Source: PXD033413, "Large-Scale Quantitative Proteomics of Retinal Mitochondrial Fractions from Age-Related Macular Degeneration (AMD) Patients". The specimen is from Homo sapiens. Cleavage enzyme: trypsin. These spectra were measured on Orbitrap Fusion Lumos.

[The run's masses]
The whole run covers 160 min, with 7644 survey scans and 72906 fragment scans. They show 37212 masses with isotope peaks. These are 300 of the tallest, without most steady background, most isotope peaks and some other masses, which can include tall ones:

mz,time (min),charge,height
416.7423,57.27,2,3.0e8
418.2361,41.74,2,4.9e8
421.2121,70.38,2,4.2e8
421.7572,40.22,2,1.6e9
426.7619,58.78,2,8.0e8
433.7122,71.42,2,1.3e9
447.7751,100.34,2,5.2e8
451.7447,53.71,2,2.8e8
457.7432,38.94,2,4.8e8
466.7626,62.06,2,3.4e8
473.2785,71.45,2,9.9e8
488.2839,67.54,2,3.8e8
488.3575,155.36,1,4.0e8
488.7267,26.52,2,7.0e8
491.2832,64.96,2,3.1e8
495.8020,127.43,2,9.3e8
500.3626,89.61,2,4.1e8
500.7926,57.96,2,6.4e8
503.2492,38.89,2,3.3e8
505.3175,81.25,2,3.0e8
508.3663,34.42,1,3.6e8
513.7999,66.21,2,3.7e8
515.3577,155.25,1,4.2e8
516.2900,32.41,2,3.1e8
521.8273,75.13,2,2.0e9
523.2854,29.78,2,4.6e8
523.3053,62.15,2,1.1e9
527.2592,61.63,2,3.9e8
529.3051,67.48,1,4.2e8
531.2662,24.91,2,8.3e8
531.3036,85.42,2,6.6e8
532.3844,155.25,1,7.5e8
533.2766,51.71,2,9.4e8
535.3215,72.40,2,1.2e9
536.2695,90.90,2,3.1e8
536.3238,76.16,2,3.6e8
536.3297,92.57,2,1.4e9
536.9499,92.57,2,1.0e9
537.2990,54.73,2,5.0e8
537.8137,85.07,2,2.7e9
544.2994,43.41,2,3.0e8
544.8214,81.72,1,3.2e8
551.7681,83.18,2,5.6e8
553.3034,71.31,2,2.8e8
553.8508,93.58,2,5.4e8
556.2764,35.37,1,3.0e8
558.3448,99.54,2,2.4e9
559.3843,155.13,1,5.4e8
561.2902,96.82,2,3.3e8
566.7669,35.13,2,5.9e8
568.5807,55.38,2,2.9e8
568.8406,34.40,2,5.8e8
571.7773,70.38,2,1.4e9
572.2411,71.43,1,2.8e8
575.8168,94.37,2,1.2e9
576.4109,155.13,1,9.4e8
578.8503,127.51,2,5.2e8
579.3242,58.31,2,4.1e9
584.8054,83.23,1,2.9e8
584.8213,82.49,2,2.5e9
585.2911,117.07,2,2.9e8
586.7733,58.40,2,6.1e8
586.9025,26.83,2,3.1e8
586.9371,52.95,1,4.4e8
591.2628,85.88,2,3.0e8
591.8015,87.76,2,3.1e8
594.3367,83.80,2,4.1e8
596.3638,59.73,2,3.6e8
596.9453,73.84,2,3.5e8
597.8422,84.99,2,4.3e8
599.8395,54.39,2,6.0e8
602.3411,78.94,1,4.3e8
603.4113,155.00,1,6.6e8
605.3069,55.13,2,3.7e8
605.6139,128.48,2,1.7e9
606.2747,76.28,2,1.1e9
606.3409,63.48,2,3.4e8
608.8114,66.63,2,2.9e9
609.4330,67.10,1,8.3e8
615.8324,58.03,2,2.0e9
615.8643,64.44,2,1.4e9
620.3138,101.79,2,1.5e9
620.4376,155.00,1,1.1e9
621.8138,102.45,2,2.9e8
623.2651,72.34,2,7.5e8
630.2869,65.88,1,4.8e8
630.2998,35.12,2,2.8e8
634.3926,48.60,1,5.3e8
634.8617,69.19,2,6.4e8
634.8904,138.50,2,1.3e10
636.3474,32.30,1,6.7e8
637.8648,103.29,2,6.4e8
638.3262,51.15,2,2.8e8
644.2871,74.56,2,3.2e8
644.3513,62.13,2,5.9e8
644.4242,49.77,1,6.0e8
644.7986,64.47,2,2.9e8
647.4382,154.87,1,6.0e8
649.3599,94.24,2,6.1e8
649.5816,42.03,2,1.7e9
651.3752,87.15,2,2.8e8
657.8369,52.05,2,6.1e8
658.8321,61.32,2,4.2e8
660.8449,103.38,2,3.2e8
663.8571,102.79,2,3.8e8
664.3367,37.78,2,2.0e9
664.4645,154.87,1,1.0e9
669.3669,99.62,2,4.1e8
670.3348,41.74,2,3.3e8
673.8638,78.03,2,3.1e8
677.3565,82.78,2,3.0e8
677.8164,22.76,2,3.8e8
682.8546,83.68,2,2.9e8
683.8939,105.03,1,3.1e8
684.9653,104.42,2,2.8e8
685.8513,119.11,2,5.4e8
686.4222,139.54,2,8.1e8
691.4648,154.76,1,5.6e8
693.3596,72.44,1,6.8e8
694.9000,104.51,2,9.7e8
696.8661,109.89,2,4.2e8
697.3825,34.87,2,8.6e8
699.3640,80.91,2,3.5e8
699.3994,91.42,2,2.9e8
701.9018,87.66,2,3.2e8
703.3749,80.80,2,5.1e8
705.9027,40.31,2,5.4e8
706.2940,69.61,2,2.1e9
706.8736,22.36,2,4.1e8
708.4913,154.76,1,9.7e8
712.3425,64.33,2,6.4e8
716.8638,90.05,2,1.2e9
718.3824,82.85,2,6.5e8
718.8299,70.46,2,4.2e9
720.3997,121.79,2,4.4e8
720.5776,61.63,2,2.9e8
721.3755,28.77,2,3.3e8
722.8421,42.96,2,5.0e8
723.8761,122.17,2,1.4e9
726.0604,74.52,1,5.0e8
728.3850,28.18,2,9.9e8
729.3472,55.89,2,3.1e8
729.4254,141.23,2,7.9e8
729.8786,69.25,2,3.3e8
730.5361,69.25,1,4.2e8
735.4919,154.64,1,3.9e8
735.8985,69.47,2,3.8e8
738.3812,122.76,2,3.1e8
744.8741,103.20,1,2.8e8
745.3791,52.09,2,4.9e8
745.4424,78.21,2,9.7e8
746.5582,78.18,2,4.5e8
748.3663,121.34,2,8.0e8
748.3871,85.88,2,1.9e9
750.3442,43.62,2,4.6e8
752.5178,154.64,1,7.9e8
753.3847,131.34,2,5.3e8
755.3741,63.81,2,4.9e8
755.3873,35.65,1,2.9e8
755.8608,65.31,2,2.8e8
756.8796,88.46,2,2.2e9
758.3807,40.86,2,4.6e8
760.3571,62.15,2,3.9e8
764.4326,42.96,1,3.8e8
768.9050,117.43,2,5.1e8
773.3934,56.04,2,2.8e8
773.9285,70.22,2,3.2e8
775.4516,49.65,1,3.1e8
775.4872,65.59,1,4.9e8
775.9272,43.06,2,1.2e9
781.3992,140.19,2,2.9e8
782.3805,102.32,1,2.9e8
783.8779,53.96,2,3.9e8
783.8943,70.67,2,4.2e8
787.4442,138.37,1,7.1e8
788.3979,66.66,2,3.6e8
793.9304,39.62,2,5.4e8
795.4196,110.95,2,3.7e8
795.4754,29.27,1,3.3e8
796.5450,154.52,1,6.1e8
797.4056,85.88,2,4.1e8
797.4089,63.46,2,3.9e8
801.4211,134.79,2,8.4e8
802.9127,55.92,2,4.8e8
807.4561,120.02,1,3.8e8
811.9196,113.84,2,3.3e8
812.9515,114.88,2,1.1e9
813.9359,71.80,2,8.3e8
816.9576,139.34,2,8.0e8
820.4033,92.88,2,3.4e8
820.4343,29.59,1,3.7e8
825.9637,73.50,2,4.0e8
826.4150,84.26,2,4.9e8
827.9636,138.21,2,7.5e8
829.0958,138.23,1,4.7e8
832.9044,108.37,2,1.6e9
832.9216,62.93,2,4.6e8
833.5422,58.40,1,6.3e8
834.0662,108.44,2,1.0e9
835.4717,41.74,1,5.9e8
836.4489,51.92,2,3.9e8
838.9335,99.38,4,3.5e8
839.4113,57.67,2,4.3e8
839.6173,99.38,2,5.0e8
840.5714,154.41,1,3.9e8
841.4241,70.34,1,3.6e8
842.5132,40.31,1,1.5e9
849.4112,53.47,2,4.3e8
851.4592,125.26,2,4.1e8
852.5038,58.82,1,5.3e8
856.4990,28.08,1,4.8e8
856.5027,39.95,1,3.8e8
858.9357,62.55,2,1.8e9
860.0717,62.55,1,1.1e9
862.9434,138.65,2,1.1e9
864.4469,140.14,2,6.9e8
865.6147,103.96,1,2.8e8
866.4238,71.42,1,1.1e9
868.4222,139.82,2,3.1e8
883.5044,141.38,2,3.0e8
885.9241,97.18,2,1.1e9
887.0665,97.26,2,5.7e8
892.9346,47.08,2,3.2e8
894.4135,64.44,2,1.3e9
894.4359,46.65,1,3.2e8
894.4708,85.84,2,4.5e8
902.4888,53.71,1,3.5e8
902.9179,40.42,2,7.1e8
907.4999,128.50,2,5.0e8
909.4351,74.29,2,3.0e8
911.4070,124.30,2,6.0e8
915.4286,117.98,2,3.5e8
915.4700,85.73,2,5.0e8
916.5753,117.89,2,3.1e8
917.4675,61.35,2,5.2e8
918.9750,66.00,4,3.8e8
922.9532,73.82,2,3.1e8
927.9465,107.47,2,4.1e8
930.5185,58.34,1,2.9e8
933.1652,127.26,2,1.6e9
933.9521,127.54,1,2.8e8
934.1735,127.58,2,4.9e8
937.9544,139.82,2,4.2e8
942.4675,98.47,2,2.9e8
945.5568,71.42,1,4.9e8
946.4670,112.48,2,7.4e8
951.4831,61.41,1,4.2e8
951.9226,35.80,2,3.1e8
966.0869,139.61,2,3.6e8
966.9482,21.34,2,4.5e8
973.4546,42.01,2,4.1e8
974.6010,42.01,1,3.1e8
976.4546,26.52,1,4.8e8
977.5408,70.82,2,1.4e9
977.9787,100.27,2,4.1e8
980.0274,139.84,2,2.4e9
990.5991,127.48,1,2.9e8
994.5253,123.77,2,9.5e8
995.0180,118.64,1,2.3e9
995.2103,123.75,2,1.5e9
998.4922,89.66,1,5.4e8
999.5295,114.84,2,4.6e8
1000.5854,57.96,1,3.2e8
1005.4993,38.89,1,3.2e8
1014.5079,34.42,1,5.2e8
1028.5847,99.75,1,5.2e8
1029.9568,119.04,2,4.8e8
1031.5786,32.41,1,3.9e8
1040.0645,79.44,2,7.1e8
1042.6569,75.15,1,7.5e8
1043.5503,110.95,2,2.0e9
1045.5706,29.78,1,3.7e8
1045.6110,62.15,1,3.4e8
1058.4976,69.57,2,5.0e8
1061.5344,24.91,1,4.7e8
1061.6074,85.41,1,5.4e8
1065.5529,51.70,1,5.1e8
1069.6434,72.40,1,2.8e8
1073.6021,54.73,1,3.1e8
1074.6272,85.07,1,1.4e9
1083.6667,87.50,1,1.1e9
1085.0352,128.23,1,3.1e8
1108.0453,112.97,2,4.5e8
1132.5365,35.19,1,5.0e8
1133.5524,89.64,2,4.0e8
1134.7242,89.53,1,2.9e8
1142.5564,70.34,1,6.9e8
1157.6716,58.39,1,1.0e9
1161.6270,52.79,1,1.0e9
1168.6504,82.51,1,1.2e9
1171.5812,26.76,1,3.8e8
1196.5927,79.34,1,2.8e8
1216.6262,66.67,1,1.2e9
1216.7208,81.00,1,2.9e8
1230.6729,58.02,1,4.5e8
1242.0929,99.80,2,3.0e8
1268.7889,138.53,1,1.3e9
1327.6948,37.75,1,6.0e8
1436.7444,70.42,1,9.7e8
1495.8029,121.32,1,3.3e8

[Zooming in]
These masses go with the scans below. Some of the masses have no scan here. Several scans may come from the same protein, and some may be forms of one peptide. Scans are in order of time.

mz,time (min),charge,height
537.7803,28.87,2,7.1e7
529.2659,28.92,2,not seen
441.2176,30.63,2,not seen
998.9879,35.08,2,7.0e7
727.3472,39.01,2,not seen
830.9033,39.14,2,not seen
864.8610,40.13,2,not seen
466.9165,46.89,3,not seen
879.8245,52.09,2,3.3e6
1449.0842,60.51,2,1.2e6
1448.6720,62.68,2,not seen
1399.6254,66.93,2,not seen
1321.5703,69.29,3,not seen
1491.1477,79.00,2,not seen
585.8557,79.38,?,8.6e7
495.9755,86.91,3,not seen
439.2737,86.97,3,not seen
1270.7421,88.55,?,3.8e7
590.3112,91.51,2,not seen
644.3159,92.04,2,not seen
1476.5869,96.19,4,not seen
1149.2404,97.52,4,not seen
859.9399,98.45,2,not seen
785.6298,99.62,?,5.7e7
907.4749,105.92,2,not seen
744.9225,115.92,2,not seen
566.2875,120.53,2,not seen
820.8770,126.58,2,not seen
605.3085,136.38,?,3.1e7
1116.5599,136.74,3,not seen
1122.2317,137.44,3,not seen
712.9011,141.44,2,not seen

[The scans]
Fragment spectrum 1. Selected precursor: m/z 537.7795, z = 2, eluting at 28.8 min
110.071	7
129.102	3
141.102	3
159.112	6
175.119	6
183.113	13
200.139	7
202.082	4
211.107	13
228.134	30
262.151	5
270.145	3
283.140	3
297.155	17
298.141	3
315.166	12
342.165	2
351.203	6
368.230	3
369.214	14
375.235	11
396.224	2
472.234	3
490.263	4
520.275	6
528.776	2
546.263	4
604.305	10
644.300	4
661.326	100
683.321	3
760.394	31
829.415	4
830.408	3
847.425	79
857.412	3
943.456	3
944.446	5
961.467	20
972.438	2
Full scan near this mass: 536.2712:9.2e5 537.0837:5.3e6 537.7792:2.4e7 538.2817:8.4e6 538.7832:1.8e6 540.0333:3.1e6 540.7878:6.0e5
Peptide call: LNSVGNDLSR
Conf.: confident, 99%
Source protein: Integrin beta-8 (ITGB8, P26012)
Ion assignments: 175.12 [y1]; 200.14 [a2]; 202.08 [int NS]; 211.11 [b2-NH3]; 228.13 [b2]; 262.15 [y2]; 297.16 [b3-H2O]; 298.14 [b3-NH3]; 315.17 [b3]; 375.24 [y3]; 396.22 [b4-H2O]; 472.23 [y9-H2O++]; 490.26 [y4]; 528.78 [precursor-H2O++]; 604.31 [y5]; 644.30 [y6-NH3]; 661.33 [y6]; 760.39 [y7]; 829.42 [y8-H2O]; 830.41 [y8-NH3]; 847.43 [y8]; 943.46 [y9-H2O]; 944.45 [y9-NH3]; 961.47 [y9]

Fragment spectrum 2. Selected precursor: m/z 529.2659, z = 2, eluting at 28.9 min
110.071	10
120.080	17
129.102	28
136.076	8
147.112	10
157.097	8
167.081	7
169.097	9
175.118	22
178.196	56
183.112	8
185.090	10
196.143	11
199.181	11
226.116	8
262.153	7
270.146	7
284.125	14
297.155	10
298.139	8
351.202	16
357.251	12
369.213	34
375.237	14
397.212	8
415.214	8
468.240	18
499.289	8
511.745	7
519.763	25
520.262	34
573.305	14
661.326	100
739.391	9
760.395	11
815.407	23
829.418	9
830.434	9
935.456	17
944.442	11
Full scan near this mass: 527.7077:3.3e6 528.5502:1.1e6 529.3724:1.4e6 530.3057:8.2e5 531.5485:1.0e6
Against scan 1, the neutral mass is about 17.03 Da lighter. Shared peaks include that scan's y1, y2, y3, y6 and y7. Moved by the same mass: that scan's b3 to 298.14, y9 to 944.44.
Peptide call: LN(-nh3)SVGNDLSR
Conf.: leaning, 75%
Source protein: Integrin beta-8 (ITGB8, P26012), if the peptide is right
Ion assignments: 175.12 [y1]; 183.11 [a2]; 262.15 [y2]; 270.15 [a3]; 284.13 [int N(-nh3)SV]; 298.14 [b3]; 369.21 [a4]; 375.24 [y3]; 397.21 [b4]; 415.21 [y8-H2O++]; 520.26 [precursor-H2O++]; 661.33 [y6]; 760.40 [y7]; 829.42 [y8-H2O]; 944.44 [y9]

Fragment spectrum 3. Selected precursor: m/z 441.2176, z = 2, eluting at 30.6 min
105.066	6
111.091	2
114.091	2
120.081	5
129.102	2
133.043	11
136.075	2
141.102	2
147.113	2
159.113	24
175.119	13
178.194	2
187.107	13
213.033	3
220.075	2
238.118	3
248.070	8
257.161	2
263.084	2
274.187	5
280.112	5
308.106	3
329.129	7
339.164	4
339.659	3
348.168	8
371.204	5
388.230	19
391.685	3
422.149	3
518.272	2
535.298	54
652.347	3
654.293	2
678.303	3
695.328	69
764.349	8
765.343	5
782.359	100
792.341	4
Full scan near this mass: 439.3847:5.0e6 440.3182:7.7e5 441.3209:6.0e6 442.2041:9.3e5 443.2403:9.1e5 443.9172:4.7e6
Peptide call: VSC(cam)FNVR
Conf.: confident, 99%
Source protein: Integrin alpha-V (ITGAV, P06756)
Ion assignments: 120.08 [imm(F)]; 133.04 [imm(C(cam))]; 159.11 [a2]; 175.12 [y1]; 187.11 [b2]; 220.08 [int SC(cam)-CO]; 248.07 [int SC(cam)]; 257.16 [y2-NH3]; 274.19 [y2]; 280.11 [int C(cam)F-CO]; 308.11 [int C(cam)F]; 329.13 [b3-H2O]; 339.66 [y5-NH3++]; 348.17 [y5++]; 371.20 [y3-NH3]; 388.23 [y3]; 391.69 [y6++]; 422.15 [int C(cam)FN]; 518.27 [y4-NH3]; 535.30 [y4]; 678.30 [y5-NH3]; 695.33 [y5]; 764.35 [y6-H2O]; 782.36 [y6]

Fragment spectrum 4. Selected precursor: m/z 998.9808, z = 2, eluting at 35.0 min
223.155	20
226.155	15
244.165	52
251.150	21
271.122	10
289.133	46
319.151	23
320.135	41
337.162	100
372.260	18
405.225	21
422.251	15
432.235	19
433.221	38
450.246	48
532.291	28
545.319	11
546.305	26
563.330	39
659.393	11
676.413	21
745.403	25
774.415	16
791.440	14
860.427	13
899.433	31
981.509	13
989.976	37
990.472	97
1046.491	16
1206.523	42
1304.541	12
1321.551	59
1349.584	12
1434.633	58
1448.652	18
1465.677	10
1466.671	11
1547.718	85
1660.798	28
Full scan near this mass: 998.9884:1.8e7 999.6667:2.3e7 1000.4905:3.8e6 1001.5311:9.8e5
Peptide call: QAHILLDC(cam)GEDNVC(cam)KPK
Conf.: confident, 99%
Source protein: Integrin alpha-V (ITGAV, P06756)
Ion assignments: 223.16 [int HI-CO]; 226.16 [y2-H2O]; 244.17 [y2]; 251.15 [int HI]; 289.13 [int C(cam)K]; 319.15 [b3-H2O]; 320.14 [b3-NH3]; 337.16 [b3]; 372.26 [y3]; 422.25 [a4]; 432.24 [b4-H2O]; 433.22 [b4-NH3]; 450.25 [b4]; 532.29 [y4]; 545.32 [b5-H2O]; 546.31 [b5-NH3]; 563.33 [b5]; 659.39 [b6-NH3]; 676.41 [b6]; 745.40 [y6]; 774.42 [b7-NH3]; 791.44 [b7]; 860.43 [y7]; 899.43 [y15++]; 989.98 [precursor-H2O++]; 990.47 [precursor-NH3++]; 1046.49 [y9]; 1206.52 [y10]; 1321.55 [y11]; 1349.58 [b12-NH3]; 1434.63 [y12]; 1448.65 [b13-NH3]; 1465.68 [b13]; 1466.67 [b13 13C]; 1547.72 [y13]; 1660.80 [y14]

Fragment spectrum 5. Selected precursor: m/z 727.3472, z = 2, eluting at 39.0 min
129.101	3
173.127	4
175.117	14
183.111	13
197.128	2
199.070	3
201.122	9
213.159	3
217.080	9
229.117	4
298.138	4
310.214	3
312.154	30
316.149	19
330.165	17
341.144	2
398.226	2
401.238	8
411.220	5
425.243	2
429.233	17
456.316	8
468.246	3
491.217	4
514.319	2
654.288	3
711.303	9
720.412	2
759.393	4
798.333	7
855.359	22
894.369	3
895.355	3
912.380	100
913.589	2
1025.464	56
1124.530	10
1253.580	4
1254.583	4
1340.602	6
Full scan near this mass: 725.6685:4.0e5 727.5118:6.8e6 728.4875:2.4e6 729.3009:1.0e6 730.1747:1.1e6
Peptide call: ISEVLGGSGYNSDR
Conf.: confident, 99%
Source protein: Protein EFR3 homolog B (EFR3B, Q9Y2G0)
Ion assignments: 173.13 [a2]; 175.12 [y1]; 183.11 [b2-H2O]; 199.07 [int SE-H2O]; 201.12 [b2]; 213.16 [int VL]; 217.08 [int SE]; 229.12 [int EV]; 298.14 [int SEV-H2O]; 312.15 [b3-H2O]; 316.15 [int SEV]; 330.17 [b3]; 401.24 [a4]; 411.22 [b4-H2O]; 429.23 [b4]; 491.22 [y4]; 654.29 [y5]; 711.30 [y6]; 798.33 [y7]; 855.36 [y8]; 894.37 [y9-H2O]; 895.36 [y9-NH3]; 912.38 [y9]; 1025.46 [y10]; 1124.53 [y11]; 1253.58 [y12]; 1254.58 [y12 13C]; 1340.60 [y13]

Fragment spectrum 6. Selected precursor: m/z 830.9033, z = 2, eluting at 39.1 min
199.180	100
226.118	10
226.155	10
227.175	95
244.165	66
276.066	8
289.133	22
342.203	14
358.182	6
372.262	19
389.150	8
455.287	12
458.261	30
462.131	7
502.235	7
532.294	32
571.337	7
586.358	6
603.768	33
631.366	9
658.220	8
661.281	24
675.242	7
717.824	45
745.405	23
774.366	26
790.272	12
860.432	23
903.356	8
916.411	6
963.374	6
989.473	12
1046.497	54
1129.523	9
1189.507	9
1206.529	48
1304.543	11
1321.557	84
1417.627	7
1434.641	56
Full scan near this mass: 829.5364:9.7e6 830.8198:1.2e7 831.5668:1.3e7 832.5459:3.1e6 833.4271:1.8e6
Against scan 4, the neutral mass is about 336.16 Da lighter. Shared peaks include that scan's y3, y4, y6, y7, y9, y10, y11 and y12. Moved by the same mass: that scan's b5 to 227.18 (b2 here), b7 to 455.29 (b4 here), b13 to 1129.52 (b10 here).
Peptide call: ILLDC(cam)GEDNVC(cam)KPK
Conf.: confident, 99%
Source protein: Integrin alpha-V (ITGAV, P06756)
Ion assignments: 199.18 [a2]; 226.16 [y2-H2O]; 227.18 [b2]; 244.17 [y2]; 276.07 [int DC(cam)]; 289.13 [int C(cam)K]; 342.20 [int LLD]; 372.26 [y3]; 389.15 [int LDC(cam)]; 455.29 [b4]; 462.13 [int DC(cam)GE]; 502.24 [int LLDC(cam)]; 532.29 [y4]; 603.77 [y10++]; 631.37 [y5]; 661.28 [y11++]; 717.82 [y12++]; 745.41 [y6]; 774.37 [y13++]; 860.43 [y7]; 916.41 [b8]; 989.47 [y8]; 1046.50 [y9]; 1129.52 [b10]; 1189.51 [y10-NH3]; 1206.53 [y10]; 1321.56 [y11]; 1434.64 [y12]

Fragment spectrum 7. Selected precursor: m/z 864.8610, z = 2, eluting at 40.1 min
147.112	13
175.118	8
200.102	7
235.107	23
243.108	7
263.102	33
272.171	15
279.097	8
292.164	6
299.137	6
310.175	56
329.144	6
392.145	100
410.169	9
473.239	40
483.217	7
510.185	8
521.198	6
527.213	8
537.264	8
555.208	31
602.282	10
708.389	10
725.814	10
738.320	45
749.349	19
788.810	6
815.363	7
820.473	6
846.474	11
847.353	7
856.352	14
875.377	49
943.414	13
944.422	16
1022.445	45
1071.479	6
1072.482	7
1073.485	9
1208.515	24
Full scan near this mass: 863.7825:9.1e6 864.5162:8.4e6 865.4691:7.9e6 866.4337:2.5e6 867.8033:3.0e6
Peptide call: YDNQWFHGC(cam)TSTGR
Conf.: fairly confident, 90%
Source protein: C-type mannose receptor 2 (MRC2, Q9UBG0)
Ion assignments: 175.12 [y1]; 279.10 [b2]; 521.20 [b4]; 725.81 [y12++]; 738.32 [y7]; 856.35 [precursor-NH3++]; 875.38 [y8]; 1022.45 [y9]; 1208.52 [y10]
Likely interfering peptide: AQEAPGQAEPPAAAEVQGAGNENEPR, charge 3, m/z 863.40; its peaks: 200.10 [b2]; 272.17 [y2]; 329.14 [b3]; 815.36 [y7]; 943.41 [y9]; 1071.48 [y10]

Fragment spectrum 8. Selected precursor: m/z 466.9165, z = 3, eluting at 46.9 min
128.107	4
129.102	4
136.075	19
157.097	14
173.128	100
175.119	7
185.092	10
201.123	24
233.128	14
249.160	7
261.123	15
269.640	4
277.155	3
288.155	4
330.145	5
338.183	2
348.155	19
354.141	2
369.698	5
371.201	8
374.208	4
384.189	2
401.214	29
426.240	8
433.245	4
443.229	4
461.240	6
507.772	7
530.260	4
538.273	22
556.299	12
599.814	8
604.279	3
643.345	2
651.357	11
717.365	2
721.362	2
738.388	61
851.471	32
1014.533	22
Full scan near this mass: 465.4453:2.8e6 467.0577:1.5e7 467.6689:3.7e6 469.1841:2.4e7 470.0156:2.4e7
Peptide call: TVSPYISIHPER
Conf.: confident, 99%
Source protein: Integrin beta-8 (ITGB8, P26012)
Ion assignments: 136.08 [imm(Y)]; 157.10 [int SP-CO]; 173.13 [a2]; 175.12 [y1]; 185.09 [int SP]; 201.12 [b2]; 249.16 [int YI-CO]; 261.12 [y4-NH3++]; 269.64 [y4++]; 277.16 [int YI]; 288.16 [b3]; 330.15 [int SPY-H2O]; 338.18 [int SIH]; 348.16 [int SPY]; 369.70 [y6++]; 371.20 [y9+++]; 374.21 [int PYI]; 384.19 [y3-NH3]; 401.21 [y3]; 426.24 [y7++]; 461.24 [precursor-NH3+++]; 507.77 [y8++]; 530.26 [b5-H2O]; 538.27 [y4]; 556.30 [y9++]; 599.81 [y10++]; 643.35 [b6-H2O]; 651.36 [y5]; 721.36 [y6-NH3]; 738.39 [y6]; 851.47 [y7]; 1014.53 [y8]

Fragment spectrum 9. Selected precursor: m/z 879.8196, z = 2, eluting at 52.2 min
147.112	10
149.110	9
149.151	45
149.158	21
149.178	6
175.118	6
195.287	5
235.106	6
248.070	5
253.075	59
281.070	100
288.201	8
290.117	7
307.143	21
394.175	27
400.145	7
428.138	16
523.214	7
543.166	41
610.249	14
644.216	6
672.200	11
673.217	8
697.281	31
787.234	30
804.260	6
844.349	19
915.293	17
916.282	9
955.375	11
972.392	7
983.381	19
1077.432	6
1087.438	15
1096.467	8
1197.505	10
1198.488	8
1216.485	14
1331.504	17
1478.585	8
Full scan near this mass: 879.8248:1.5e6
Peptide call: C(pyrocam)HFDEDQFSSESC(cam)K
Conf.: leaning, 75%
Source protein: Integrin beta-8 (ITGB8, P26012), if the peptide is right
Ion assignments: 147.11 [y1]; 235.11 [int FS]; 248.07 [int SC(cam)]; 253.08 [a2]; 281.07 [b2]; 290.12 [y2-NH3]; 307.14 [y2]; 394.18 [y3]; 400.15 [a3]; 428.14 [b3]; 523.21 [y4]; 543.17 [b4]; 610.25 [y5]; 697.28 [y6]; 787.23 [b6]; 844.35 [y7]; 915.29 [b7]; 955.38 [y8-NH3]; 1087.44 [y9]; 1216.49 [y10]; 1331.50 [y11]; 1478.59 [y12]

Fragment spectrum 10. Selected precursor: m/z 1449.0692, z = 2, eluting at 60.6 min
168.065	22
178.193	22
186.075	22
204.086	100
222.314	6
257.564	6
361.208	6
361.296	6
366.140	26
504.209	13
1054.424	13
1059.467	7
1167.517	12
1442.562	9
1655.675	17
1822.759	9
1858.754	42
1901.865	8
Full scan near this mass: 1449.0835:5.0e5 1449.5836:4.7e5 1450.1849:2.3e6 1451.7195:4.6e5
Peptide call: NVC(cam)DIC(cam)TDDLMGSR with an N-glycan of about 1241 Da, composition not settled
Conf.: fairly confident, 90%
Source protein: 5,6-dihydroxyindole-2-carboxylic acid oxidase (TYRP1, P17643)
Ion assignments: 168.07 [oxonium HexNAc-2H2O]; 186.08 [oxonium HexNAc-H2O]; 204.09 [oxonium HexNAc]; 366.14 [oxonium HexHexNAc]; 1054.42 [y9]; 1167.52 [y10]; 1442.56 [y12]; 1655.68 [Y0]; 1858.75 [Y1]

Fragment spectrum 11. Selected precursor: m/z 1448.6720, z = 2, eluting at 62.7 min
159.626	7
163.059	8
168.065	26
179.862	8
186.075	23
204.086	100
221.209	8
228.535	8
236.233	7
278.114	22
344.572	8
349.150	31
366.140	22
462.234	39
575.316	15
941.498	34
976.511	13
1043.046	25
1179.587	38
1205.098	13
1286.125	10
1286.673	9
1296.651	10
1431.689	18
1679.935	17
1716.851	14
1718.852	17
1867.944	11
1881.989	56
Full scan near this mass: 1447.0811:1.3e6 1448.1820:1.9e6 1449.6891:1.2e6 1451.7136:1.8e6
Peptide call: NYAIIKPIGFN(HexNAc2Hex5)ETAK via the M+1 peak
Conf.: fairly confident, 90%
Source protein: Integrin beta-8 (ITGB8, P26012)
Ion assignments: 168.07 [oxonium HexNAc-2H2O]; 186.08 [oxonium HexNAc-H2O]; 204.09 [oxonium HexNAc]; 278.11 [b2]; 349.15 [b3]; 366.14 [oxonium HexHexNAc]; 462.23 [b4]; 575.32 [b5]; 941.50 [Y1++]; 976.51 [y9]; 1043.05 [Y2++]; 1205.10 [Y4++]; 1286.13 [Y5++]; 1881.99 [Y1]

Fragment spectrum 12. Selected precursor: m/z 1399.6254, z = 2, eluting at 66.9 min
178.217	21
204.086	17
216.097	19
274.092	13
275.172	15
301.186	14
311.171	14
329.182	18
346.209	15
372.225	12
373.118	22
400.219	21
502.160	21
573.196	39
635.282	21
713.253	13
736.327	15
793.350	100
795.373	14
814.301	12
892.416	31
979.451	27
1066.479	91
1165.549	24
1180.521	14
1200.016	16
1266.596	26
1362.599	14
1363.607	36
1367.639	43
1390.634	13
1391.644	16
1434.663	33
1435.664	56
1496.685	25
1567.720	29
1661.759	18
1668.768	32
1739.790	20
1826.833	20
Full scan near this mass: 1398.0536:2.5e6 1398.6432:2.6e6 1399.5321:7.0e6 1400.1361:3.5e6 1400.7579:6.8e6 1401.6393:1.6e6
Peptide call: SAGLAPDC(cam)EASATAETTVSSVGTC(cam)EAAGK
Conf.: confident, 99%
Source protein: Adenosine 5'-monophosphoramidase HINT3 (HINT3, Q9NQE9)
Ion assignments: 216.10 [b3]; 275.17 [y3]; 301.19 [a4]; 311.17 [b4-H2O]; 329.18 [b4]; 346.21 [y4]; 372.23 [a5]; 373.12 [int PDC(cam)]; 400.22 [b5]; 502.16 [int PDC(cam)E]; 573.20 [int PDC(cam)EA]; 635.28 [y6]; 736.33 [y7]; 793.35 [y8]; 892.42 [y9]; 979.45 [y10]; 1066.48 [y11]; 1165.55 [y12]; 1200.02 [y24++]; 1266.60 [y13]; 1367.64 [y14]; 1496.69 [y15]; 1567.72 [y16]; 1668.77 [y17]; 1739.79 [y18]; 1826.83 [y19]

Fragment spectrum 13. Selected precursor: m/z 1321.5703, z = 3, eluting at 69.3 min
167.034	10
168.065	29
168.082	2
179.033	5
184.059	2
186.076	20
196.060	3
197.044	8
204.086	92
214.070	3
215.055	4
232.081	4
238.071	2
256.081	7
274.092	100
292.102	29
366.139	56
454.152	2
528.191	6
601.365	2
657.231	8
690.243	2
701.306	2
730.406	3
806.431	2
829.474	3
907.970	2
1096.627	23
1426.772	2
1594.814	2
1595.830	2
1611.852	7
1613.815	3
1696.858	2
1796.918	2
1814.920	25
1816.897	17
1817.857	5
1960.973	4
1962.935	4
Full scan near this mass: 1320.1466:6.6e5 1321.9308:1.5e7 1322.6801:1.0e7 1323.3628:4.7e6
Peptide call: ANTTQPGIVEGGQVLK carrying about 2351 Da of N-glycan of unsettled composition
Conf.: fairly confident, 90%
Source protein: Integrin alpha-V (ITGAV, P06756)
Ion assignments: 168.07 [oxonium HexNAc-2H2O]; 186.08 [oxonium HexNAc-H2O]; 204.09 [oxonium HexNAc]; 274.09 [oxonium NeuAc-H2O]; 292.10 [oxonium NeuAc]; 366.14 [oxonium HexHexNAc]; 528.19 [oxonium Hex2HexNAc]; 601.37 [y6]; 657.23 [oxonium HexHexNAcNeuAc]; 730.41 [y7]; 806.43 [Y0++]; 829.47 [y8]; 907.97 [Y1++]; 1096.63 [y11]; 1426.77 [y14]; 1611.85 [Y0]

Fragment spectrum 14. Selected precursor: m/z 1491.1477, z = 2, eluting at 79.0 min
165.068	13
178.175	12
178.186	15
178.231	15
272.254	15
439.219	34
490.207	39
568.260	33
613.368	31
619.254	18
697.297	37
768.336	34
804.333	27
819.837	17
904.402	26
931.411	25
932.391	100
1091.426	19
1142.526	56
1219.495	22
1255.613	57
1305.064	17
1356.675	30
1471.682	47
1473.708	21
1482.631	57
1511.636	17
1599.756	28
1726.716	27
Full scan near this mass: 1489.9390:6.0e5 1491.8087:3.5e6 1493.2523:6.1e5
Peptide call: RSMDEANQPLLTDQYQC(cam)YAEEYEK
Conf.: confident, 99%
Source protein: 5,6-dihydroxyindole-2-carboxylic acid oxidase (TYRP1, P17643)
Ion assignments: 439.22 [y3]; 490.21 [b4]; 568.26 [y4]; 619.25 [b5]; 697.30 [y5]; 768.34 [y6]; 804.33 [b7]; 931.41 [y7]; 932.39 [b8]; 1091.43 [y8]; 1142.53 [b10]; 1219.50 [y9]; 1255.61 [b11]; 1356.68 [b12]; 1471.68 [b13]; 1482.63 [precursor-NH3++]; 1599.76 [b14]; 1726.72 [y13]

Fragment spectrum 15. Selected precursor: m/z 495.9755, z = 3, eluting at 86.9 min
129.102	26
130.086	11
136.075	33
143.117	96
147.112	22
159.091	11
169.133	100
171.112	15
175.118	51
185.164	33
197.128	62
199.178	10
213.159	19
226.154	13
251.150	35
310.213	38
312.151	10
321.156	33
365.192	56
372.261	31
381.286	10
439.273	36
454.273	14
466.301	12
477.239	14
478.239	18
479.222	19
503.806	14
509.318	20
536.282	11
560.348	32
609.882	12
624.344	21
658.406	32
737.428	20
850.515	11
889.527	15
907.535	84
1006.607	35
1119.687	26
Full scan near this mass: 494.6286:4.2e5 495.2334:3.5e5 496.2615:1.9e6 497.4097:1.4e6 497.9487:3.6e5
Peptide call: GIPVLVGLLDHPKK
Conf.: confident, 99%
Source protein: Catenin delta-1 (CTNND1, O60716)
Ion assignments: 129.10 [y1-H2O]; 130.09 [y1-NH3]; 143.12 [a2]; 147.11 [y1]; 169.13 [int PV-CO]; 171.11 [b2]; 185.16 [int VL-CO]; 197.13 [int PV]; 213.16 [int VL]; 226.15 [int PK]; 310.21 [int IPV]; 372.26 [y3]; 439.27 [y12+++]; 454.27 [y8++]; 466.30 [int PVLVG]; 478.24 [int DHPK]; 503.81 [y9++]; 509.32 [y4]; 560.35 [y10++]; 609.88 [y11++]; 624.34 [y5]; 658.41 [y12++]; 737.43 [y6]; 850.52 [y7]; 889.53 [y8-H2O]; 907.54 [y8]; 1006.61 [y9]; 1119.69 [y10]

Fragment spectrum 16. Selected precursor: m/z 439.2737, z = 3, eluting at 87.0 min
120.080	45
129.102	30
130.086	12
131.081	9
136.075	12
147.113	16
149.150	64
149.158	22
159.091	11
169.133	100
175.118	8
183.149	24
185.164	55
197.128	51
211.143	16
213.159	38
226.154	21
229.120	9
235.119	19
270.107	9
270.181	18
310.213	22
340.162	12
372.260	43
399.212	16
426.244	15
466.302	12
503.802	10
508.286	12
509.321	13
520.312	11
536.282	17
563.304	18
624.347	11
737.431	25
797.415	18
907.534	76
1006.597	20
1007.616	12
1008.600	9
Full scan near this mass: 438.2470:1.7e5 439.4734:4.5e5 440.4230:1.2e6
Against scan 15, this peptide measures about 170.11 Da lighter. Recurring here: scan 15's y1, y3, y4, y5, y6, y8, y9 and y9++.
Peptide call: PVLVGLLDHPKK
Conf.: confident, 99%
Source protein: Catenin delta-1 (CTNND1, O60716)
Ion assignments: 129.10 [y1-H2O]; 130.09 [y1-NH3]; 147.11 [y1]; 169.13 [a2]; 185.16 [int VL-CO]; 197.13 [b2]; 213.16 [int VL]; 226.15 [int PK]; 229.12 [int LD]; 235.12 [int HP]; 270.18 [int LVG]; 310.21 [b3]; 372.26 [y3]; 466.30 [b5]; 503.80 [y9++]; 509.32 [y4]; 624.35 [y5]; 737.43 [y6]; 907.53 [y8]; 1006.60 [y9]

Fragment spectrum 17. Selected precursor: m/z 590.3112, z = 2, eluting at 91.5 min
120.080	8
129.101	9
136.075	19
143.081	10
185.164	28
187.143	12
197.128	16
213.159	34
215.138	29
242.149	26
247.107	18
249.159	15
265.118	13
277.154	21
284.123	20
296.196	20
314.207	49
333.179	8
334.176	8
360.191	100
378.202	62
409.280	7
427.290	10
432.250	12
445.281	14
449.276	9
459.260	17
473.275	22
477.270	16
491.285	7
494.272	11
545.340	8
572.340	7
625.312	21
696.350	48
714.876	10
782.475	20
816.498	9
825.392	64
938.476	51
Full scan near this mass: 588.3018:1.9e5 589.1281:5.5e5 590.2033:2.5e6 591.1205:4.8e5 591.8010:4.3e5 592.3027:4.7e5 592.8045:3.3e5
Peptide call: AAVLEAMTAFR
Conf.: confident, 99%
Source protein: Delta-aminolevulinic acid dehydratase (ALAD, P13716)
Ion assignments: 120.08 [imm(F)]; 143.08 [b2]; 242.15 [b3]; 494.27 [y4]; 625.31 [y5]; 696.35 [y6]; 825.39 [y7]; 938.48 [y8]

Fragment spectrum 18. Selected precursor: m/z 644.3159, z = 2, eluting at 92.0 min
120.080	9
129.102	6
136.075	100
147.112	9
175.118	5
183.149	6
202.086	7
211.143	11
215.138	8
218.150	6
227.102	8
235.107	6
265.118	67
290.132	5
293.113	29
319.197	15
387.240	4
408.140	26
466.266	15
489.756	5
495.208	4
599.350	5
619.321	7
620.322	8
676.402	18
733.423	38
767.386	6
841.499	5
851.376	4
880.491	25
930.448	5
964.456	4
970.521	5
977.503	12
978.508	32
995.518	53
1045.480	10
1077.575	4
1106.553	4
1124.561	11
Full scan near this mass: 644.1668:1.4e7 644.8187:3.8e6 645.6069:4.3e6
Peptide call: YEDFGPLFTAK
Conf.: confident, 99%
Source protein: Plasma alpha-L-fucosidase (FUCA2, Q9BTY2)
Ion assignments: 120.08 [imm(F)]; 129.10 [y1-H2O]; 136.08 [imm(Y)]; 147.11 [y1]; 183.15 [int PL-CO]; 211.14 [int PL]; 218.15 [y2]; 265.12 [a2]; 293.11 [b2]; 319.20 [y3]; 408.14 [b3]; 466.27 [y4]; 676.40 [y6]; 733.42 [y7]; 880.49 [y8]; 977.50 [y9-H2O]; 995.52 [y9]; 1106.55 [y10-H2O]; 1124.56 [y10]

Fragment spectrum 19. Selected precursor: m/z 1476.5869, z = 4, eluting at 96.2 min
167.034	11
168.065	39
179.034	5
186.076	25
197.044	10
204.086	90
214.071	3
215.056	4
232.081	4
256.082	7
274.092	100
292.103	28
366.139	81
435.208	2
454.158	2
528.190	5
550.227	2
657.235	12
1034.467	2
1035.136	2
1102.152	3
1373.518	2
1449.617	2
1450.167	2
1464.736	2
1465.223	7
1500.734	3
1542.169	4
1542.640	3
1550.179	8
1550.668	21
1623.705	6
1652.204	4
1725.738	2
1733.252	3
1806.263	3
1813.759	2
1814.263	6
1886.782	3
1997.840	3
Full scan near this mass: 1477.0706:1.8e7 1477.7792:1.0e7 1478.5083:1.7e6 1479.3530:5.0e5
Peptide call: none found

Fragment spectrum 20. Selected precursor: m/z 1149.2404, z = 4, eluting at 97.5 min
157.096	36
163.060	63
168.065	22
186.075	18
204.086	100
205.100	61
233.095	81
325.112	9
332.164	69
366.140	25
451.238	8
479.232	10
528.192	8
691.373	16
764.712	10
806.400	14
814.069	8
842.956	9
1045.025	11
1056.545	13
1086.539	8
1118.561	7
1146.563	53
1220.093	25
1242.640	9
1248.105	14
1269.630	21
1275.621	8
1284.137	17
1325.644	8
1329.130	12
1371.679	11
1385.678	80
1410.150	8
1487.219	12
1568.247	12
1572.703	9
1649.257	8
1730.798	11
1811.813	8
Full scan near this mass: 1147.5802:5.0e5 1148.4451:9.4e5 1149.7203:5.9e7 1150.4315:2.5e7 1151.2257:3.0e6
Peptide call: TMVFPVMYLN(HexNAc2Hex10)ESVHIDKETASR
Conf.: fairly confident, 90%
Source protein: Lysosome membrane protein 2 (SCARB2, Q14108)
Ion assignments: 168.07 [oxonium HexNAc-2H2O]; 186.08 [oxonium HexNAc-H2O]; 204.09 [oxonium HexNAc]; 205.10 [a2]; 233.10 [b2]; 332.16 [b3]; 366.14 [oxonium HexHexNAc]; 451.24 [y8-H2O++]; 479.23 [b4]; 528.19 [oxonium Hex2HexNAc]; 691.37 [y6]; 806.40 [b7]; 1045.03 [y18++]; 1056.55 [y9]; 1118.56 [y19++]; 1242.64 [y11]; 1284.14 [Y0++]; 1325.64 [b11]; 1371.68 [y12]; 1385.68 [Y1++]; 1487.22 [Y2++]; 1568.25 [Y3++]; 1649.26 [Y4++]

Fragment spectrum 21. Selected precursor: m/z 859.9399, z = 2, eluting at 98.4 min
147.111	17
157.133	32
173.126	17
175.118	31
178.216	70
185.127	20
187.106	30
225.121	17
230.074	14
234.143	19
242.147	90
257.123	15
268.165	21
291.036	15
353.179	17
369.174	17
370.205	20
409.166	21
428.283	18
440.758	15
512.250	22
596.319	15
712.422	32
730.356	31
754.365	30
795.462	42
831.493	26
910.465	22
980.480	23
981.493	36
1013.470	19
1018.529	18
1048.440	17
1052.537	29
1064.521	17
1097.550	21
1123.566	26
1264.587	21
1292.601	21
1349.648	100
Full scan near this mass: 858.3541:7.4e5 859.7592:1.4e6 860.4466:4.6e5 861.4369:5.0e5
Peptide call: LQQPEAAAGVLEYAMK
Conf.: confident, 99%
Source protein: Serine/threonine-protein kinase mTOR (MTOR, P42345)
Ion assignments: 147.11 [y1]; 225.12 [b2-NH3]; 242.15 [b2]; 353.18 [b3-NH3]; 369.17 [int PEAA]; 370.21 [b3]; 512.25 [y4]; 730.36 [y14-H2O++]; 754.37 [y6]; 910.47 [y8]; 981.49 [y9]; 1052.54 [y10]; 1123.57 [y11]; 1349.65 [y13]

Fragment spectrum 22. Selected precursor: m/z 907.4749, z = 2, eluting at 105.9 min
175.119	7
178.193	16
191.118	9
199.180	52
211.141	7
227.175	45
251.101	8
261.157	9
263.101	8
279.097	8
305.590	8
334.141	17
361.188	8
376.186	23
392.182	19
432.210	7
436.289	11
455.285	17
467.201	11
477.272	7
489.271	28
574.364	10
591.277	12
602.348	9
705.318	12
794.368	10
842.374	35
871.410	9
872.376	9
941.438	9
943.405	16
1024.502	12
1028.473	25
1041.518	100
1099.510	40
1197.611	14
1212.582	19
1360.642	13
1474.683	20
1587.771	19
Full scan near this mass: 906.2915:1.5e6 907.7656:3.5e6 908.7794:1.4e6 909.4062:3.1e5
Peptide call: LIIDFLASVHNTDNNK
Conf.: confident, 99%
Source protein: Monoacylglycerol lipase ABHD6 (ABHD6, Q9BV23)
Ion assignments: 199.18 [a2]; 227.18 [b2]; 261.16 [y2]; 263.10 [int DF]; 376.19 [int IDF]; 455.29 [b4]; 489.27 [int IIDF]; 591.28 [y5]; 602.35 [b5]; 705.32 [y6]; 842.37 [y7]; 941.44 [y8]; 1028.47 [y9]; 1099.51 [y10]; 1212.58 [y11]; 1474.68 [y13]; 1587.77 [y14]

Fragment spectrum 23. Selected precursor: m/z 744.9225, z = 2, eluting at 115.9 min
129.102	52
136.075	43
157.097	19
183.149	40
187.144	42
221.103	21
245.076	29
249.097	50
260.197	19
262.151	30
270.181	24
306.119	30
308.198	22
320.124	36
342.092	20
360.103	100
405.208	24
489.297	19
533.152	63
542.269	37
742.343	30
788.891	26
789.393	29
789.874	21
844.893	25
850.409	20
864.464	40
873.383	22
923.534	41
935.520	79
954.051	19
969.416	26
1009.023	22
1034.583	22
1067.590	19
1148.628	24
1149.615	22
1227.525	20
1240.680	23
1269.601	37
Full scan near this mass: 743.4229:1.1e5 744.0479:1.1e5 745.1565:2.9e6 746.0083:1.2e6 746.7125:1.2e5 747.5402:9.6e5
Peptide call: GVIANVALFDGVVSK
Conf.: fairly confident, 90%
Source protein: Translation factor GUF1, mitochondrial (GUF1, Q8N442)
Ion assignments: 129.10 [a2]; 157.10 [b2]; 270.18 [b3]; 489.30 [y5]; 935.52 [y9]; 1034.58 [y10]; 1148.63 [y11]

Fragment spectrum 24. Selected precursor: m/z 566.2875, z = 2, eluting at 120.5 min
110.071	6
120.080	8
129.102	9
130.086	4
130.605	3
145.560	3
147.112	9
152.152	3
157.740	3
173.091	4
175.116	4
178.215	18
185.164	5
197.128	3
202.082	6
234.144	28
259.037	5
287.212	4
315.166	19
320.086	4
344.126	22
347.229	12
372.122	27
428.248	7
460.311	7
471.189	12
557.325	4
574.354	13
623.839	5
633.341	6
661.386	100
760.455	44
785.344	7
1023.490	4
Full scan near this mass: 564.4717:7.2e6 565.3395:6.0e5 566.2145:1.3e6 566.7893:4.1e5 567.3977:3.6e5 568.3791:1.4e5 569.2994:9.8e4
Peptide call: C(pyrocam)DIVSNLISK
Conf.: leaning, 75%
Source protein: Integrin beta-8 (ITGB8, P26012), if the peptide is right
Ion assignments: 129.10 [y1-H2O]; 130.09 [y1-NH3]; 147.11 [y1]; 202.08 [int SN]; 234.14 [y2]; 259.04 [b2]; 315.17 [int SNL]; 344.13 [a3]; 347.23 [y3]; 372.12 [b3]; 428.25 [int SNLI]; 460.31 [y4]; 471.19 [b4]; 557.33 [y5-NH3]; 574.35 [y5]; 661.39 [y6]; 760.46 [y7]; 785.34 [b7]

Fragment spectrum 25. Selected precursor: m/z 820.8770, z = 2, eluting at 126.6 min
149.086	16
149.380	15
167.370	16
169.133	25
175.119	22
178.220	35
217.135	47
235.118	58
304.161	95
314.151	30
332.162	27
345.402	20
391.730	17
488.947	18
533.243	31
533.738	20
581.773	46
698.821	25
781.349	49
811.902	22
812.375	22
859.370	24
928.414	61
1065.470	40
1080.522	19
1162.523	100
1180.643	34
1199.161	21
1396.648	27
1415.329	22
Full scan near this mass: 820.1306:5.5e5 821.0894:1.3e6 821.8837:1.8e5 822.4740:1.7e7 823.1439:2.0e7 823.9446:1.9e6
Peptide call: IMSFPHFYQADER
Conf.: confident, 99%
Source protein: Lysosome membrane protein 2 (SCARB2, Q14108)
Ion assignments: 175.12 [y1]; 217.14 [a2]; 235.12 [int PH]; 304.16 [y2]; 314.15 [b3-H2O]; 332.16 [b3]; 533.24 [y8++]; 581.77 [y9++]; 698.82 [y11++]; 781.35 [y6]; 812.38 [precursor-NH3++]; 928.41 [y7]; 1065.47 [y8]; 1162.52 [y9]; 1396.65 [y11]

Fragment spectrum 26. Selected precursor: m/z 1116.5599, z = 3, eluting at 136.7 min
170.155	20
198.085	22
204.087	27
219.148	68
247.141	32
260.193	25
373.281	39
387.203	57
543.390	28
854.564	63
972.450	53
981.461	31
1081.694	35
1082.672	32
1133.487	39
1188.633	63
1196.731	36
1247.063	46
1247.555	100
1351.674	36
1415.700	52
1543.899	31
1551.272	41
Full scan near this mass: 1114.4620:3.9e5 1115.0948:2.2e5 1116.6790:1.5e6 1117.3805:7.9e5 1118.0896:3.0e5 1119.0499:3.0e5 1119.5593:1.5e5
Peptide call: FVSAIEGMHPN(-nh3)QEDHETFVDINPLTGIILK
Conf.: doubtful, 25%
Runners-up: FVSAIEGMHPNQ(-nh3)EDHETFVDINPLTGIILK (doubtful, 10%)
The peaks do not settle the modification site.
Source protein: Lysosome membrane protein 2 (SCARB2, Q14108), if the peptide is right
Ion assignments, assuming the first: 219.15 [a2]; 247.14 [b2]; 260.19 [y2]; 373.28 [y3]; 387.20 [b4-H2O]; 543.39 [y5]; 854.56 [y8]; 972.45 [b9]; 1081.69 [y10]; 1196.73 [y11]; 1247.56 [b22++]; 1415.70 [y25++]; 1543.90 [y14]; 1551.27 [y28++]

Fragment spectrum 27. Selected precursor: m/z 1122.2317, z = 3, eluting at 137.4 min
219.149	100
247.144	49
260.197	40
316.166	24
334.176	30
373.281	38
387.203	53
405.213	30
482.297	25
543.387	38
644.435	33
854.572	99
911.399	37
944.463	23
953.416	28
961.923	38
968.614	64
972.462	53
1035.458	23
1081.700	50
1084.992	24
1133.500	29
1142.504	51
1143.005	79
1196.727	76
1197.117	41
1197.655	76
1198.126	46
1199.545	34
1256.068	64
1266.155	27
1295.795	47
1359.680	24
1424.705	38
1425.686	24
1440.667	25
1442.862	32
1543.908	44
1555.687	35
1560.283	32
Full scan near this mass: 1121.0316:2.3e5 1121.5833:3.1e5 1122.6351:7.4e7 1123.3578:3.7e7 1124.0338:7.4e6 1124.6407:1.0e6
Peptide call: FVSAIEGMHPNQEDHETFVDINPLTGIILK
Conf.: confident, 99%
Source protein: Lysosome membrane protein 2 (SCARB2, Q14108)
Ion assignments: 219.15 [a2]; 247.14 [b2]; 260.20 [y2]; 316.17 [b3-H2O]; 334.18 [b3]; 373.28 [y3]; 387.20 [b4-H2O]; 405.21 [b4]; 482.30 [int PLTGI]; 543.39 [y5]; 644.44 [y6]; 854.57 [y8]; 911.40 [b16++]; 944.46 [a9]; 953.42 [b17-NH3++]; 961.92 [b17++]; 968.61 [y9]; 972.46 [b9]; 1035.46 [b18++]; 1081.70 [y10]; 1084.99 [b19++]; 1133.50 [b20-H2O++]; 1142.50 [b20++]; 1143.01 [b20++ 13C]; 1196.73 [y11]; 1197.12 [y21++]; 1256.07 [b22++]; 1295.80 [y12]; 1359.68 [y24++]; 1440.67 [b13]; 1442.86 [y13]; 1543.91 [y14]; 1555.69 [b14]

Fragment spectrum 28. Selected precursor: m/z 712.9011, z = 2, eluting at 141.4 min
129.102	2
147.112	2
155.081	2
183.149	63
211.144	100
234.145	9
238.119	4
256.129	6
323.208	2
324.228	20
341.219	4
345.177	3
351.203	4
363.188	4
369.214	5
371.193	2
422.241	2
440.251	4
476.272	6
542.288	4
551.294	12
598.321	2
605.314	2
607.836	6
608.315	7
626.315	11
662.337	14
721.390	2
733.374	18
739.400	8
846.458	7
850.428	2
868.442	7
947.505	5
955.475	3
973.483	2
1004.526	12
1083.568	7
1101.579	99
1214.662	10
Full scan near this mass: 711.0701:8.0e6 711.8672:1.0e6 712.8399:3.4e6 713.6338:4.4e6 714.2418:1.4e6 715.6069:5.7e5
Peptide call: PLLPGTIAGEIESK
Conf.: confident, 99%
Source protein: Integrin beta-8 (ITGB8, P26012)
Ion assignments: 129.10 [y1-H2O]; 147.11 [y1]; 155.08 [int PG]; 183.15 [a2]; 211.14 [b2]; 234.15 [y2]; 238.12 [int PGT-H2O]; 256.13 [int PGT]; 324.23 [b3]; 345.18 [y3-H2O]; 363.19 [y3]; 369.21 [int LPGT]; 371.19 [int IAGE]; 440.25 [int PGTIA]; 476.27 [y4]; 542.29 [y11-H2O++]; 551.29 [y11++]; 605.31 [y5]; 607.84 [y12++]; 662.34 [y6]; 733.37 [y7]; 846.46 [y8]; 947.51 [y9]; 1004.53 [y10]; 1083.57 [y11-H2O]; 1101.58 [y11]; 1214.66 [y12]

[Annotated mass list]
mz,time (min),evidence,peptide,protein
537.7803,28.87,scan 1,LNSVGNDLSR,ITGB8
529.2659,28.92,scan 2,LN(-nh3)SVGNDLSR (uncertain),"ITGB8, if the peptide is right"
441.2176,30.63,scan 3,VSC(cam)FNVR,ITGAV
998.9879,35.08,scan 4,QAHILLDC(cam)GEDNVC(cam)KPK,ITGAV
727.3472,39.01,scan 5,ISEVLGGSGYNSDR,EFR3B
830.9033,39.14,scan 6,ILLDC(cam)GEDNVC(cam)KPK,ITGAV
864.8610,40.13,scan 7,YDNQWFHGC(cam)TSTGR,MRC2
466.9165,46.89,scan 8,TVSPYISIHPER,ITGB8
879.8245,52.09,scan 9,C(pyrocam)HFDEDQFSSESC(cam)K (uncertain),"ITGB8, if the peptide is right"
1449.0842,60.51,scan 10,"NVC(cam)DIC(cam)TDDLMGSR, glycosylated (about 1241 Da of glycan, composition uncertain)",TYRP1
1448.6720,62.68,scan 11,NYAIIKPIGFN(HexNAc2Hex5)ETAK via the M+1 peak,ITGB8
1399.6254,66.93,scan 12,SAGLAPDC(cam)EASATAETTVSSVGTC(cam)EAAGK,HINT3
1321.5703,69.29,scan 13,"ANTTQPGIVEGGQVLK with an N-glycan of about 2351 Da, composition not settled",ITGAV
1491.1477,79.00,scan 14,RSMDEANQPLLTDQYQC(cam)YAEEYEK,TYRP1
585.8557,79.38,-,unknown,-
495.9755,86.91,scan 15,GIPVLVGLLDHPKK,CTNND1
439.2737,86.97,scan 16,PVLVGLLDHPKK,CTNND1
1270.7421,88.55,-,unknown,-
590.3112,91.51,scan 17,AAVLEAMTAFR,ALAD
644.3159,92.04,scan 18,YEDFGPLFTAK,FUCA2
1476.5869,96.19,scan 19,unknown,-
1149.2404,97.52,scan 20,TMVFPVMYLN(HexNAc2Hex10)ESVHIDKETASR,SCARB2
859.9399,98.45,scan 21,LQQPEAAAGVLEYAMK,MTOR
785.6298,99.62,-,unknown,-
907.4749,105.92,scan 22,LIIDFLASVHNTDNNK,ABHD6
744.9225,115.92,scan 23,GVIANVALFDGVVSK,GUF1
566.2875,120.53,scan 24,C(pyrocam)DIVSNLISK (uncertain),"ITGB8, if the peptide is right"
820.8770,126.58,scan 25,IMSFPHFYQADER,SCARB2
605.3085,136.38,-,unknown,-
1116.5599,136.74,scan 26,FVSAIEGMHPN(-nh3)QEDHETFVDINPLTGIILK (only a guess),"SCARB2, if the peptide is right"
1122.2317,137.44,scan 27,FVSAIEGMHPNQEDHETFVDINPLTGIILK,SCARB2
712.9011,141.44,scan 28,PLLPGTIAGEIESK,ITGB8

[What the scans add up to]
- Scans 1, 8, 11 and 28: 4 peptides of Integrin beta-8 (ITGB8, P26012). These scans cover residues 166-175, 195-206, 356-369 and 446-460 of its 769 residues. Scans 2, 9 and 24 may belong here too.
- Scans 3, 4, 6 and 13: 4 peptides of Integrin alpha-V (ITGAV, P06756). These scans cover residues 73-88, 500-506 and 619-635 of its 1048 residues.
- Scans 10 and 14: 2 peptides of 5,6-dihydroxyindole-2-carboxylic acid oxidase (TYRP1, P17643). These scans cover residues 256-269 and 505-528 of its 537 residues.
- Scans 15 and 16: 2 peptides of Catenin delta-1 (CTNND1, O60716). These scans cover residues 409-422 of its 968 residues.
- Scans 20, 25 and 27: 3 peptides of Lysosome membrane protein 2 (SCARB2, Q14108). These scans cover residues 336-378 and 403-424 of its 478 residues. Scan 26 may belong here too.